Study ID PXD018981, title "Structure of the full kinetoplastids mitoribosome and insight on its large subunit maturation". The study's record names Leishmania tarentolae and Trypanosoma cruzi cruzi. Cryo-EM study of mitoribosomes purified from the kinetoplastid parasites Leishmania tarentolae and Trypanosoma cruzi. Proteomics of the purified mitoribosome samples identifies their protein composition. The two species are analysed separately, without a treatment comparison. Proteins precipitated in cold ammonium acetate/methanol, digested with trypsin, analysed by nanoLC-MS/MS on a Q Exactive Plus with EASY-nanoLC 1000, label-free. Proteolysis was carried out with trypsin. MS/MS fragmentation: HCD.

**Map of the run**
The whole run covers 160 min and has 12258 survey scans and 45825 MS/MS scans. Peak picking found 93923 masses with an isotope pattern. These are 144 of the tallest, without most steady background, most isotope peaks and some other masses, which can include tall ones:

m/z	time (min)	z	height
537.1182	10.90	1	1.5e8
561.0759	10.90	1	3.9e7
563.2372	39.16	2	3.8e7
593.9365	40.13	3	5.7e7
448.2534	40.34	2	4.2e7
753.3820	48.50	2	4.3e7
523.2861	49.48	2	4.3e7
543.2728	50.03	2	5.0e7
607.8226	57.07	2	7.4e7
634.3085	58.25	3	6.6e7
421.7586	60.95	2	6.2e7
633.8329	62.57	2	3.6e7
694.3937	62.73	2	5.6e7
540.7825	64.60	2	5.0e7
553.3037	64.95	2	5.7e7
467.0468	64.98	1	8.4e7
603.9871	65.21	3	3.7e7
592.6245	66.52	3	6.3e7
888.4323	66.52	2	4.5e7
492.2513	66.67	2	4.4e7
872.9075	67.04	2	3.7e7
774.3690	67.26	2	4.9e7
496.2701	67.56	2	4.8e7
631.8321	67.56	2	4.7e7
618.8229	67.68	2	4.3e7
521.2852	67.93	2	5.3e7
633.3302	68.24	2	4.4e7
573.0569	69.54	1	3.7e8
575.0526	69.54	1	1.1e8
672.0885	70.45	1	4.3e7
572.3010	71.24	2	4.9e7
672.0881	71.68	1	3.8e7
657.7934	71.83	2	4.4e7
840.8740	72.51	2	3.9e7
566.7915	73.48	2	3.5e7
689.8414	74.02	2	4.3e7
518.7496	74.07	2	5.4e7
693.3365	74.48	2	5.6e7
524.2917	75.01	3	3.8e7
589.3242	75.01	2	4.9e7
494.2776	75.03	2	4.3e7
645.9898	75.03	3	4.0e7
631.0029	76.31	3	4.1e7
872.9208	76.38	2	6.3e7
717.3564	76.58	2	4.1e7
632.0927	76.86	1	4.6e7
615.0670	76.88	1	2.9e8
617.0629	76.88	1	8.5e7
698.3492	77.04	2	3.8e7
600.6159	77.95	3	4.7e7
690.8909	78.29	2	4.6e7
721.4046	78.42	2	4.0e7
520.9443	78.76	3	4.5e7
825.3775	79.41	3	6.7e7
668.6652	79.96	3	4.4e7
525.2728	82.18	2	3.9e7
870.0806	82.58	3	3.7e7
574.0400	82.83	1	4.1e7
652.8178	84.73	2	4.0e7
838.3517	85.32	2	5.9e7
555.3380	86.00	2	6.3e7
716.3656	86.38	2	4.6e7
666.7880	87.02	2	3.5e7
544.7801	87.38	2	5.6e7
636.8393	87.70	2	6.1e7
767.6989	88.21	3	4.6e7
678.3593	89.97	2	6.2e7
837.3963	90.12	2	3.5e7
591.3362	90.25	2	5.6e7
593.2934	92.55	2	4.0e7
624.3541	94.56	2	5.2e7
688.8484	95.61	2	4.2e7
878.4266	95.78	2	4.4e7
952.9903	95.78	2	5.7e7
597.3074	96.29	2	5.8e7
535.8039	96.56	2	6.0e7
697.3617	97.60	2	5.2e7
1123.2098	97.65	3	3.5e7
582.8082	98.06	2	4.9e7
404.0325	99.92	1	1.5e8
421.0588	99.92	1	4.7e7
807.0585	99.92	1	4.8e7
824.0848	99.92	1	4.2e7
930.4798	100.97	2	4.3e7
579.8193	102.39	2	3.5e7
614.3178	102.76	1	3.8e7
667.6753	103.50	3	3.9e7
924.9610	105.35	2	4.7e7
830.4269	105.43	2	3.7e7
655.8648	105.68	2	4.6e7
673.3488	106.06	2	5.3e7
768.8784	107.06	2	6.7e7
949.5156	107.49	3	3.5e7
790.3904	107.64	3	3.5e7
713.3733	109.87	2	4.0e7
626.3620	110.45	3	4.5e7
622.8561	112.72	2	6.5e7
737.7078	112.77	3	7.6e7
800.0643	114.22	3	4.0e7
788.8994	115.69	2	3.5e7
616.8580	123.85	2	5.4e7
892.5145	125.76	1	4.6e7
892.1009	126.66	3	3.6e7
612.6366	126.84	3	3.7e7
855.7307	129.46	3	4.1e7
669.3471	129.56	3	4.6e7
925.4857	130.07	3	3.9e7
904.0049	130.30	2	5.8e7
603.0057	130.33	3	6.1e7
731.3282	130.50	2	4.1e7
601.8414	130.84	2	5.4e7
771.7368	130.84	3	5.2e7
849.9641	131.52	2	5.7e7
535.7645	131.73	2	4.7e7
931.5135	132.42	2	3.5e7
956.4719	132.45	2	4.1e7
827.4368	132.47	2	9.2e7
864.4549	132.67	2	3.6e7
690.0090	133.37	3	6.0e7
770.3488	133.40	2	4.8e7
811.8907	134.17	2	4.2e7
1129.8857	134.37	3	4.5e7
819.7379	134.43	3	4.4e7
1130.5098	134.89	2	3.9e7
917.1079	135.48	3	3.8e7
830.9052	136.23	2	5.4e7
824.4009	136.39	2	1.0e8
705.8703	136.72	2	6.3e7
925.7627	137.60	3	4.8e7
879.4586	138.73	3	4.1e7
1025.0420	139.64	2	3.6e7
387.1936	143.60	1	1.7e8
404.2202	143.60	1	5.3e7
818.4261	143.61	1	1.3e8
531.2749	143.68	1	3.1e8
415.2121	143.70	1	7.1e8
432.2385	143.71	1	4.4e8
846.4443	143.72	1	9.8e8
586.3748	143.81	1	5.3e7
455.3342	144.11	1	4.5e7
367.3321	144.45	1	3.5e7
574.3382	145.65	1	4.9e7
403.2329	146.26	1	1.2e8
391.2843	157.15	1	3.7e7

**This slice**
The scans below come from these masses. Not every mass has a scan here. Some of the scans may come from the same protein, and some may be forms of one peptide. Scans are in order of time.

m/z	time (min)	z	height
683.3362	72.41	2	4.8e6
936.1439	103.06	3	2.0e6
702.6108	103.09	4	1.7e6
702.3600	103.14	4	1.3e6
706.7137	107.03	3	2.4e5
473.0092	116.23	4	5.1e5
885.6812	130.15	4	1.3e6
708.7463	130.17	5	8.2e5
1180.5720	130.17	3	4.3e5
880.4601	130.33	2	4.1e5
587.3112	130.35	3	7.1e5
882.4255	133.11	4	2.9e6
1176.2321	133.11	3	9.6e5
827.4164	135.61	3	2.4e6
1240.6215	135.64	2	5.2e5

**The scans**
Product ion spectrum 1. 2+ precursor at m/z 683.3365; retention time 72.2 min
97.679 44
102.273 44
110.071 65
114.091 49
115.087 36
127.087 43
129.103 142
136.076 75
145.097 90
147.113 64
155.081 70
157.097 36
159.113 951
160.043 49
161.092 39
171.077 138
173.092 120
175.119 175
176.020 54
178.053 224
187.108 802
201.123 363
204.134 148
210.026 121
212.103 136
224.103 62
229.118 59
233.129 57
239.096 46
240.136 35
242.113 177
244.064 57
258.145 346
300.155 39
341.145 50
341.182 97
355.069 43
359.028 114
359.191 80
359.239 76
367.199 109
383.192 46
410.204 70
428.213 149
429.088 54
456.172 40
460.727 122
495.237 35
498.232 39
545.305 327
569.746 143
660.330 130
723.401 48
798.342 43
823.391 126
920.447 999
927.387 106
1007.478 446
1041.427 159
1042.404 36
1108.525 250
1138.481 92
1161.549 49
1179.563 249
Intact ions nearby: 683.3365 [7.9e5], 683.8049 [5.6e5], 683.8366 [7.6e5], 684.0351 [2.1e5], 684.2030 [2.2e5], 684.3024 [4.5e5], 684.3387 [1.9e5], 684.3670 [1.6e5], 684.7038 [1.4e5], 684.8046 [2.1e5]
Leading candidate: SVATSPYDGEALR
Confidence: confident, 99%
Protein: Methyltransferase domain-containing protein (LtaPh_3402200, A0A640KX16)
Peak identities:
ion	m/z
imm Y	136.08
internal AT-28	145.10
internal AT-18	155.08
a2	159.11
internal AT	173.09
y1	175.12
b2	187.11
b3-18	240.14
b3	258.15
b4-18	341.18
b4	359.19
y3	359.24
b5-18	428.21
y8^2	460.73
y9-18^2	495.24
y5	545.31
y6	660.33
y7	823.39
y8	920.45
y9	1007.48
y10	1108.53
y11-18	1161.55
y11	1179.56
Probably mixed in: DIPNEDNAMYGK (2+), giving y1 147.11, y2 204.13, b2 229.12, y3 367.20, y7 798.34, y8 927.39, y9 1041.43, y10 1138.48

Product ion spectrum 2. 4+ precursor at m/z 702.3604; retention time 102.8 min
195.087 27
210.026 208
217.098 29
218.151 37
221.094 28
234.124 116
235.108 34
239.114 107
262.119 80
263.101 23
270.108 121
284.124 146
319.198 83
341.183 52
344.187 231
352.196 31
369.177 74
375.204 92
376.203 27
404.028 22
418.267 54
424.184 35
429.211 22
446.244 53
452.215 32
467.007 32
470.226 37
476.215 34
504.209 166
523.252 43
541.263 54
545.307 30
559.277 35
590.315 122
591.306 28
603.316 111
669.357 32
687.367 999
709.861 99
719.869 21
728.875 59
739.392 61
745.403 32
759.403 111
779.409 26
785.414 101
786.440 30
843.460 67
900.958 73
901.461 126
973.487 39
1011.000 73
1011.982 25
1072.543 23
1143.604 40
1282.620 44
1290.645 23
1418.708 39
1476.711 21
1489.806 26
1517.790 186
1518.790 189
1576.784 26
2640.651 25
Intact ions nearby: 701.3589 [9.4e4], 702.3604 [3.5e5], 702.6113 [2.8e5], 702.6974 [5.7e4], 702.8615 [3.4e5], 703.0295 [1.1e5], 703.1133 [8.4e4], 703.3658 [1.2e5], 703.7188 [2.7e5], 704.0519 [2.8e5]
Leading candidate: NFLAVGHPVSTHSAVPADYGVPGDVTAK
Confidence: confident, 99%
Protein: Methyltransferase domain-containing protein (LtaPh_3402200, A0A640KX16)
Peak identities:
ion	m/z
internal GH	195.09
y2	218.15
internal YG	221.09
a2	234.12
internal TH	239.11
b2	262.12
internal PGD	270.11
internal PAD	284.12
y3	319.20
y7^2	344.19
internal VPGD	369.18
b3	375.20
y4	418.27
b4-17	429.21
b4	446.24
internal PGDVT	470.23
internal PADYG	504.21
internal PGDVTA	541.26
b5	545.31
y6	590.32
y7-18	669.36
y7	687.37
b14^2	709.86
b7	739.39
b15^2	759.40
y8	786.44
y9	843.46
b18^2	900.96
b18^2+i	901.46
b19-18^2	973.49
b20^2	1011.00
b14	1418.71
b15	1517.79
b15+i	1518.79

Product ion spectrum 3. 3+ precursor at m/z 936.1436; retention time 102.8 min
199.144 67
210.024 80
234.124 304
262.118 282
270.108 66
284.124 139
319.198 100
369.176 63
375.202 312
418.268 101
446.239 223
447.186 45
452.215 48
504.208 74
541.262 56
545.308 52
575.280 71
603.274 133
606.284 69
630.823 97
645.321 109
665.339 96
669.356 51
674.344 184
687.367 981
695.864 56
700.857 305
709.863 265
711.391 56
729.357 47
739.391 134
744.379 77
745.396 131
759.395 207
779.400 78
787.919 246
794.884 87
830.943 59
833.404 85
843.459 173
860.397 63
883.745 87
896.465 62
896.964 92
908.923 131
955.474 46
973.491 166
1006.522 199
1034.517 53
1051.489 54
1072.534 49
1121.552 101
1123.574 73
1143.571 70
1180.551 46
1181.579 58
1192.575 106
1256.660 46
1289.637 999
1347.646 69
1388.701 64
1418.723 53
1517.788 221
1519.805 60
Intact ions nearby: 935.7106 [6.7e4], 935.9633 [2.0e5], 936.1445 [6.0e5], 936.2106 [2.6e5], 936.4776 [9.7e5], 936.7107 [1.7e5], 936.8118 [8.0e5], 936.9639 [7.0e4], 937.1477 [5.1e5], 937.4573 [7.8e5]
Same neutral mass as scan 2, at another charge and at about the same time. Shared peaks include scan 2's b14, b14^2, b15, b15^2, y3, y4, y7 and y9.
Leading candidate: NFLAVGHPVSTHSAVPADYGVPGDVTAK
Confidence: confident, 99%
Protein: Methyltransferase domain-containing protein (LtaPh_3402200, A0A640KX16)
Peak identities:
ion	m/z
a2	234.12
b2	262.12
internal PGD	270.11
internal PAD	284.12
y3	319.20
internal VPGD	369.18
b3	375.20
y4	418.27
b4	446.24
internal PADY	447.19
internal PADYG	504.21
internal PGDVTA	541.26
b5	545.31
internal PADYGV	603.27
b12^2	630.82
y13^2	645.32
b13-18^2	665.34
y7-18	669.36
b13^2	674.34
y7	687.37
b14-18^2	700.86
b14^2	709.86
a7	711.39
b7	739.39
b15^2	759.40
y9	843.46
b19-18^2	973.49
y10	1006.52
y21^2	1034.52
y11	1121.55
y12	1192.58
y13	1289.64
y14	1388.70
b14	1418.72
b15	1517.79

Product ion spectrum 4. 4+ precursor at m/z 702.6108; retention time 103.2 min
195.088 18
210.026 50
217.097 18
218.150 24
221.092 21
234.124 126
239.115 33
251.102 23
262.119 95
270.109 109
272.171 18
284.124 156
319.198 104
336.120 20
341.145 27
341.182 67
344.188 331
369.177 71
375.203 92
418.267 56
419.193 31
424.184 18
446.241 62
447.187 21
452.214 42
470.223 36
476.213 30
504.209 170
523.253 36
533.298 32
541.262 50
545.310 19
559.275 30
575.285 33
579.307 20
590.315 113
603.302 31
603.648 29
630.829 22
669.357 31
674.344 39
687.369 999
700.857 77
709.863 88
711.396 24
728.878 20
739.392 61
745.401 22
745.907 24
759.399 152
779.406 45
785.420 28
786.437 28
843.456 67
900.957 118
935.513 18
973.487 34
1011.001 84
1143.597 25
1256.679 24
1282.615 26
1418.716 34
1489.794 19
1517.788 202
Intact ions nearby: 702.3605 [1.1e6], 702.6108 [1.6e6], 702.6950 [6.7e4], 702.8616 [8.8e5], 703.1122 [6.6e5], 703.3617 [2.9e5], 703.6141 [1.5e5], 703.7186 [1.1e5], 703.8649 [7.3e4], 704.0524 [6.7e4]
Leading candidate: NFLAVGHPVSTHSAVPADYGVPGDVTAK with an M+1 precursor
Confidence: confident, 99%
Protein: Methyltransferase domain-containing protein (LtaPh_3402200, A0A640KX16)
Peak identities:
ion	m/z
internal GH	195.09
y2	218.15
internal YG	221.09
a2	234.12
internal TH	239.12
b2	262.12
internal PGD	270.11
internal PAD	284.12
y3	319.20
internal DYG	336.12
y7^2	344.19
internal VPGD	369.18
b3	375.20
y4	418.27
b4	446.24
internal PADY	447.19
internal PGDVT	470.22
internal PADYG	504.21
y5	533.30
internal PGDVTA	541.26
b5	545.31
y6	590.32
b12^2	630.83
y7-18	669.36
b13^2	674.34
y7	687.37
b14-18^2	700.86
b14^2	709.86
a7	711.40
b7	739.39
b15^2	759.40
y8	786.44
y9	843.46
b18^2	900.96
b9	935.51
b19-18^2	973.49
b20^2	1011.00
b14	1418.72
a15	1489.79
b15	1517.79

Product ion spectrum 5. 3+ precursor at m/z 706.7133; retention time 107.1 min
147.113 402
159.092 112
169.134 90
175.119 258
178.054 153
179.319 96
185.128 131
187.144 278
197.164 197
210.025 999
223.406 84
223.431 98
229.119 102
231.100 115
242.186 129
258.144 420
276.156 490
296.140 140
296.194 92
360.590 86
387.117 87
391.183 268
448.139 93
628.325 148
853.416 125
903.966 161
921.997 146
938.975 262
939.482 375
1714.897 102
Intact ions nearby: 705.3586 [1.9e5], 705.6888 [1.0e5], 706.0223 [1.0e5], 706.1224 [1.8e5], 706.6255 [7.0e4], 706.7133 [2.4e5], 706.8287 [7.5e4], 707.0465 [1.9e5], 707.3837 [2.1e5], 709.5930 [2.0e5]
Leading candidate: KLALSPLERQEWYIDEK
Confidence: fairly confident, 90%
Protein: Methyltransferase domain-containing protein (LtaPh_3402200, A0A640KX16)
Peak identities:
ion	m/z
y1	147.11
imm W	159.09
b2	242.19
y2-18	258.14
y2	276.16
b3-17	296.19
y3	391.18
y6	853.42
b15^2	922.00
y15^2	938.98
y15^2+i	939.48

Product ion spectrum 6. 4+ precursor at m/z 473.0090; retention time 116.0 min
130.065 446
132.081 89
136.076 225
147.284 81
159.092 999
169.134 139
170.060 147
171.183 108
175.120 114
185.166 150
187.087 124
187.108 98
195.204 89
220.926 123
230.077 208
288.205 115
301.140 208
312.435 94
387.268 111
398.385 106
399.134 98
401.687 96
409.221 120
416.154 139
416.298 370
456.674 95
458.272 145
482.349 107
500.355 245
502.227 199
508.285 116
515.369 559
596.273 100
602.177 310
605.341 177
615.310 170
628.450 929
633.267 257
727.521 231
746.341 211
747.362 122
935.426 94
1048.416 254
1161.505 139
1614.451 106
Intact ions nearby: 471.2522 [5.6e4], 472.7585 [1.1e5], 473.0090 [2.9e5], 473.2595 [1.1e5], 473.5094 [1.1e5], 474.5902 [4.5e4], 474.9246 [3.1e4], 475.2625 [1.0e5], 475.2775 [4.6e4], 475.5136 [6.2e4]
Leading candidate: ISREEMWNDVLVLRK with an M+1 precursor
Confidence: fairly confident, 90%
Protein: Methyltransferase domain-containing protein (LtaPh_3402200, A0A640KX16)
Peak identities:
ion	m/z
imm W	159.09
internal WND	416.15
y3	416.30
internal SREE	502.23
y4	515.37
b5	615.31
y5	628.45
y6	727.52
b9	1161.51

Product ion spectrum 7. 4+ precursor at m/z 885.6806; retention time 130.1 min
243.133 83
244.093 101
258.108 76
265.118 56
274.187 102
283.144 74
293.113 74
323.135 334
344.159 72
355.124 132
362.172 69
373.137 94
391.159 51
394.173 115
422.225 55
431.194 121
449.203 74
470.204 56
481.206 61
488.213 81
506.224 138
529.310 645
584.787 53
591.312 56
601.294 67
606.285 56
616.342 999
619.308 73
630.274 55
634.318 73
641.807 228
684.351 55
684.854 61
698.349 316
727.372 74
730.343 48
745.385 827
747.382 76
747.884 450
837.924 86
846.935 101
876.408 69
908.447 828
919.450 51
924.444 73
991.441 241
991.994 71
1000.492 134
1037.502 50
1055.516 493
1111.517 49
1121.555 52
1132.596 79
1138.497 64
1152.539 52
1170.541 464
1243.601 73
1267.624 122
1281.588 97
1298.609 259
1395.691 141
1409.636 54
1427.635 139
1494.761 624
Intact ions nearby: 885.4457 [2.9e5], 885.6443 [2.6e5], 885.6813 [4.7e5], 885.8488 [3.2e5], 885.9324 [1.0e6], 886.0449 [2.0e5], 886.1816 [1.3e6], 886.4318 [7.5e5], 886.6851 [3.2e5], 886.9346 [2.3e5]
Leading candidate: GAVPHTSHHWTALVPTYSGLEQDFYESPSAVR
Confidence: confident, 99%
Protein: Methyltransferase domain-containing protein (LtaPh_3402200, A0A640KX16)
Peak identities:
ion	m/z
internal LE	243.13
internal QD	244.09
internal EQ	258.11
internal TY	265.12
y2	274.19
internal YE	293.11
internal PTY-18	344.16
internal EQD-18	355.12
internal PTY	362.17
internal EQD	373.14
internal QDF	391.16
internal PTYS	449.20
internal PTYSG	506.22
y5	529.31
b11^2	606.29
y6	616.34
b17^3	619.31
b12^2	641.81
b13^2	698.35
y7-18	727.37
y7	745.39
b14^2	747.88
b16-18^2	837.92
b16^2	846.94
y8	908.45
b9	924.44
b19^2	1000.49
y9-18	1037.50
y9	1055.52
b21^2	1121.56
y10-18	1152.54
y10	1170.54
y11	1298.61
b13	1395.69
y12-18	1409.64
y12	1427.64
b14	1494.76

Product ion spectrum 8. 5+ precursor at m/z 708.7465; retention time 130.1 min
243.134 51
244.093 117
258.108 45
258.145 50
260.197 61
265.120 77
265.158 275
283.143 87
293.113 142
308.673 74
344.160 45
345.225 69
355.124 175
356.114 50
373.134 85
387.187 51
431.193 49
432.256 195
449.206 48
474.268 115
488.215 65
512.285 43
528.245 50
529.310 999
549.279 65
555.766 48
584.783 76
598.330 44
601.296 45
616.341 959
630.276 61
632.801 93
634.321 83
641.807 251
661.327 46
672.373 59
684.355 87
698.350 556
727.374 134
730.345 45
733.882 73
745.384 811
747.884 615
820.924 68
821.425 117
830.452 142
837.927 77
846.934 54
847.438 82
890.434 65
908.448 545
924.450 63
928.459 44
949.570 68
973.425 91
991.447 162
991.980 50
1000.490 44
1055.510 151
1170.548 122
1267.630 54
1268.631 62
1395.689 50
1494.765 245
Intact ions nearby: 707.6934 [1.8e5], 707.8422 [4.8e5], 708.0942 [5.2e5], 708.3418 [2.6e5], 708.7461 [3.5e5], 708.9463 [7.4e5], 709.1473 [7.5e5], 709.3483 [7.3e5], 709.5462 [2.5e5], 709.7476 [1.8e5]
Same neutral mass as scan 7, in a different charge state and at about the same time. Shared peaks include that scan's b16^2, b19^2, y5, y6, y7, y8, y9 and y10.
Leading candidate: GAVPHTSHHWTALVPTYSGLEQDFYESPSAVR
Confidence: confident, 99%
Protein: Methyltransferase domain-containing protein (LtaPh_3402200, A0A640KX16)
Peak identities:
ion	m/z
internal LE	243.13
internal QD	244.09
internal EQ	258.11
internal SGL	258.15
internal TY	265.12
y5^2	265.16
internal YE	293.11
y6^2	308.67
y3	345.23
internal EQD-18	355.12
internal EQD	373.13
internal SGLE	387.19
y4	432.26
internal PTYS	449.21
y5-17	512.29
y5	529.31
b10^2	555.77
y6-18	598.33
y6	616.34
b12-18^2	632.80
b12^2	641.81
b13^2	698.35
y7-18	727.37
y7	745.38
b14^2	747.88
b16-18^2	837.93
b16^2	846.93
b16^2+i	847.44
y8-18	890.43
y8	908.45
b9	924.45
b17^2	928.46
b19^2	1000.49
y9	1055.51
y10	1170.55
b13	1395.69
b14	1494.77

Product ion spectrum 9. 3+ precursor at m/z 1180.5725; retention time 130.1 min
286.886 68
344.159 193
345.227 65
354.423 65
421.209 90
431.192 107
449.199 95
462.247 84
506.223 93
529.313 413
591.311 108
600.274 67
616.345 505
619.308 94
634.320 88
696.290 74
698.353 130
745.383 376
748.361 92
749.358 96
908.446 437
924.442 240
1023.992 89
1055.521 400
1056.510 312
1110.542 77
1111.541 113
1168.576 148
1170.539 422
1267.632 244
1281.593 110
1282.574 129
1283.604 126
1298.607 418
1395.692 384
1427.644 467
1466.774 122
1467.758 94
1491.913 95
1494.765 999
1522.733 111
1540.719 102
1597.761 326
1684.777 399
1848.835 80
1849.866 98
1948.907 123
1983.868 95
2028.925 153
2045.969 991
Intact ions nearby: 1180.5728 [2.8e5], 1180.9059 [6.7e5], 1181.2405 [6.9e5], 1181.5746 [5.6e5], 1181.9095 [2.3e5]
The same neutral mass as scan 8, in a different charge state and at about the same time. Shared peaks include scan 8's b14, y3, y5, y6, y7, y8, y9 and y10.
Leading candidate: GAVPHTSHHWTALVPTYSGLEQDFYESPSAVR
Confidence: confident, 99%
Protein: Methyltransferase domain-containing protein (LtaPh_3402200, A0A640KX16)
Peak identities:
ion	m/z
y3	345.23
internal YSGL	421.21
b5	462.25
internal PTYSG	506.22
y5	529.31
y6	616.35
internal PTYSGL	619.31
b13^2	698.35
y7	745.38
y8	908.45
b9	924.44
y9	1055.52
b10	1110.54
y10	1170.54
y11-17	1281.59
y11	1298.61
b13	1395.69
y12	1427.64
a14	1466.77
b14	1494.77
y13-18	1522.73
y13	1540.72
y14	1597.76
y15	1684.78
y17	1948.91
y18-17	2028.93
y18	2045.97

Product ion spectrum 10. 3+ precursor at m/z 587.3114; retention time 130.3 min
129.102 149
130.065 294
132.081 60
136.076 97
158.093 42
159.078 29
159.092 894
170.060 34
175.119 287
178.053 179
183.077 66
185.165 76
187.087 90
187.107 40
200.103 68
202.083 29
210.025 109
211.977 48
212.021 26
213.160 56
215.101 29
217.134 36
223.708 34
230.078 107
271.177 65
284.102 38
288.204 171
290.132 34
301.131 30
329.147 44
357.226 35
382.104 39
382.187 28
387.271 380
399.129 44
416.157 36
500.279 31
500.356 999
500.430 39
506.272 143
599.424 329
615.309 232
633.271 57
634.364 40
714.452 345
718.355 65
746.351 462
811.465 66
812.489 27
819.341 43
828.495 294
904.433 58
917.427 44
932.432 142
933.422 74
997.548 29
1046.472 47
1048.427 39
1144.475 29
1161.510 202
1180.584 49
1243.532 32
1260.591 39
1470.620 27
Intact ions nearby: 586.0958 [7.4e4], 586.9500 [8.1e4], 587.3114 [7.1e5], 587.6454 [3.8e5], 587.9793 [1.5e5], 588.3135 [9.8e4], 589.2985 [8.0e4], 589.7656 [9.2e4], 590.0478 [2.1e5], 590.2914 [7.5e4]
Leading candidate: ISREEMWNDVLVLR
Confidence: confident, 99%
Protein: Methyltransferase domain-containing protein (LtaPh_3402200, A0A640KX16)
Peak identities:
ion	m/z
y1-17	158.09
imm W	159.09
y1	175.12
internal VL-28	185.17
internal DV-28	187.11
internal ND-28	202.08
internal VL	213.16
internal DV	215.10
internal ND	230.08
y2-17	271.18
y2	288.20
internal WN	301.13
internal NDV	329.15
b3	357.23
y3	387.27
internal WND	416.16
y4	500.36
y5	599.42
b5	615.31
y6	714.45
a6	718.36
b6	746.35
y7-17	811.47
y7	828.50
a7	904.43
b7	932.43
y8-17	997.55
b8	1046.47
b9-17	1144.48
b9	1161.51
b10-17	1243.53

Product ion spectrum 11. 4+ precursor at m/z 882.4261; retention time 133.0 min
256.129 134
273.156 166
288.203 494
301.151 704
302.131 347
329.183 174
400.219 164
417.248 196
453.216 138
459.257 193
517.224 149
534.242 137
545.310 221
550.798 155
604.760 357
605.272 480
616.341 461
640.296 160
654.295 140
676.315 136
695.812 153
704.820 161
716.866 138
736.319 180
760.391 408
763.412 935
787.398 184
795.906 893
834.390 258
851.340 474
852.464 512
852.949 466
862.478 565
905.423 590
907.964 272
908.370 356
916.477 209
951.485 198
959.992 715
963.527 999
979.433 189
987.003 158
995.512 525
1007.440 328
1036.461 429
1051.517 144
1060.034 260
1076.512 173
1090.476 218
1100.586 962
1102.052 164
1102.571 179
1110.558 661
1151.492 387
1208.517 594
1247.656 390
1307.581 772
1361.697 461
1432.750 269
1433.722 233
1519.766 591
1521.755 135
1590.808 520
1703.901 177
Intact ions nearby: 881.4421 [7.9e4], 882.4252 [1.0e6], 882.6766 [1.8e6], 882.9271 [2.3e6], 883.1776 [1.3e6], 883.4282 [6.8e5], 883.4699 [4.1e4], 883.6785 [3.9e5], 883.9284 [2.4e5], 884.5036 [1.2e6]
Leading candidate: SAAAPGHNQAMDGVTEASQLASANFHTVFAQELR
Confidence: confident, 99%
Protein: Methyltransferase domain-containing protein (LtaPh_3402200, A0A640KX16)
Peak identities:
ion	m/z
y4^2	273.16
y2	288.20
b4	301.15
internal SQL	329.18
y3-17	400.22
y3	417.25
b10^2	453.22
internal PGHNQ	534.24
y4	545.31
y9^2	550.80
b13^2	604.76
y5	616.34
b14^2	654.30
b15-18^2	695.81
b15^2	704.82
y12^2	716.87
y13^2	760.39
y6	763.41
y14-17^2	787.40
y14^2	795.91
b9	834.39
y7	862.48
b10	905.42
y16-17^2	907.96
y16^2	916.48
y17-17^2	951.49
y17^2	959.99
y8	963.53
y18-17^2	987.00
y18^2	995.51
b11	1036.46
y19-17^2	1051.52
y19^2	1060.03
y9	1100.59
y20-17^2	1102.05
y20^2	1110.56
b12	1151.49
b13	1208.52
y10	1247.66
b14	1307.58
y11	1361.70
y13	1519.77
y14	1590.81
y15	1703.90

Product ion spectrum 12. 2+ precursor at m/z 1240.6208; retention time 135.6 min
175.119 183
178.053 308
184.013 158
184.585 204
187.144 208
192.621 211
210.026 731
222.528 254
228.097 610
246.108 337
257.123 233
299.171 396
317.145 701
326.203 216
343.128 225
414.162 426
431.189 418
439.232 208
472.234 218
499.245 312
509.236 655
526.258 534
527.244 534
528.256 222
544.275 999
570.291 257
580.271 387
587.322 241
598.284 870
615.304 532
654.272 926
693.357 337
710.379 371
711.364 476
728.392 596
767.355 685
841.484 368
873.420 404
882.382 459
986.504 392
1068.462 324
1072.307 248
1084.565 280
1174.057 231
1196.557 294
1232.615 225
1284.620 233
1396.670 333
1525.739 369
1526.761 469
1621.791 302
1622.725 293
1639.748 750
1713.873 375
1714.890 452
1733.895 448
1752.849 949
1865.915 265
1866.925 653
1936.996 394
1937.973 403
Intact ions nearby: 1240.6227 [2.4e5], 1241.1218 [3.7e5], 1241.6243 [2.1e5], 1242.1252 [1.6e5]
Leading candidate: SSAANLALLNELSKWDLKDYDN
Confidence: confident, 99%
Protein: Methyltransferase domain-containing protein (LtaPh_3402200, A0A640KX16)
Peak identities:
ion	m/z
b3-18	228.10
b3	246.11
internal AAN	257.12
internal ANL	299.17
b4	317.15
b5-17	414.16
b5	431.19
b6-18	526.26
b6-17	527.24
b6	544.28
b7-17	598.28
b7	615.30
y5	654.27
b8-18	710.38
b8-17	711.36
b8	728.39
y6	767.36
b9	841.48
y7	882.38
y8	1068.46
b11	1084.57
y9	1196.56
y11	1396.67
y12	1525.74
y13-17	1622.73
y13	1639.75
b16	1713.87
b16+i	1714.89
y14	1752.85
y15	1865.92
y16	1937.00

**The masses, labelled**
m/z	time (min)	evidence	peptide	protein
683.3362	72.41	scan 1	SVATSPYDGEALR	Methyltransferase domain-containing protein (A0A640KX16)
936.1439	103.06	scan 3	NFLAVGHPVSTHSAVPADYGVPGDVTAK	Methyltransferase domain-containing protein (A0A640KX16)
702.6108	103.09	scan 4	NFLAVGHPVSTHSAVPADYGVPGDVTAK with an M+1 precursor	Methyltransferase domain-containing protein (A0A640KX16)
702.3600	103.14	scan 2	NFLAVGHPVSTHSAVPADYGVPGDVTAK	Methyltransferase domain-containing protein (A0A640KX16)
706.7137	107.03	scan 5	KLALSPLERQEWYIDEK	Methyltransferase domain-containing protein (A0A640KX16)
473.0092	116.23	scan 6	ISREEMWNDVLVLRK with an M+1 precursor	Methyltransferase domain-containing protein (A0A640KX16)
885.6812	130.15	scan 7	GAVPHTSHHWTALVPTYSGLEQDFYESPSAVR	Methyltransferase domain-containing protein (A0A640KX16)
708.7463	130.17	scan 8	GAVPHTSHHWTALVPTYSGLEQDFYESPSAVR	Methyltransferase domain-containing protein (A0A640KX16)
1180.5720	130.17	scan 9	GAVPHTSHHWTALVPTYSGLEQDFYESPSAVR	Methyltransferase domain-containing protein (A0A640KX16)
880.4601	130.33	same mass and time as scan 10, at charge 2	ISREEMWNDVLVLR	Methyltransferase domain-containing protein (A0A640KX16)
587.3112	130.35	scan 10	ISREEMWNDVLVLR	Methyltransferase domain-containing protein (A0A640KX16)
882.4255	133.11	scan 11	SAAAPGHNQAMDGVTEASQLASANFHTVFAQELR	Methyltransferase domain-containing protein (A0A640KX16)
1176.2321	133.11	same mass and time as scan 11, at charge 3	SAAAPGHNQAMDGVTEASQLASANFHTVFAQELR	Methyltransferase domain-containing protein (A0A640KX16)
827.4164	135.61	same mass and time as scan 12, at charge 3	SSAANLALLNELSKWDLKDYDN	Methyltransferase domain-containing protein (A0A640KX16)
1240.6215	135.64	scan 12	SSAANLALLNELSKWDLKDYDN	Methyltransferase domain-containing protein (A0A640KX16)

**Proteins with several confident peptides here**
- Scans 1, 2, 3, 4, 5, 6, 7, 8, 9, 10, 11 and 12: 8 peptides of Methyltransferase domain-containing protein (LtaPh_3402200, A0A640KX16). These scans cover residues 880-892, 998-1012, 1054-1147, 1156-1172 and 1176-1197 of its 1197 residues.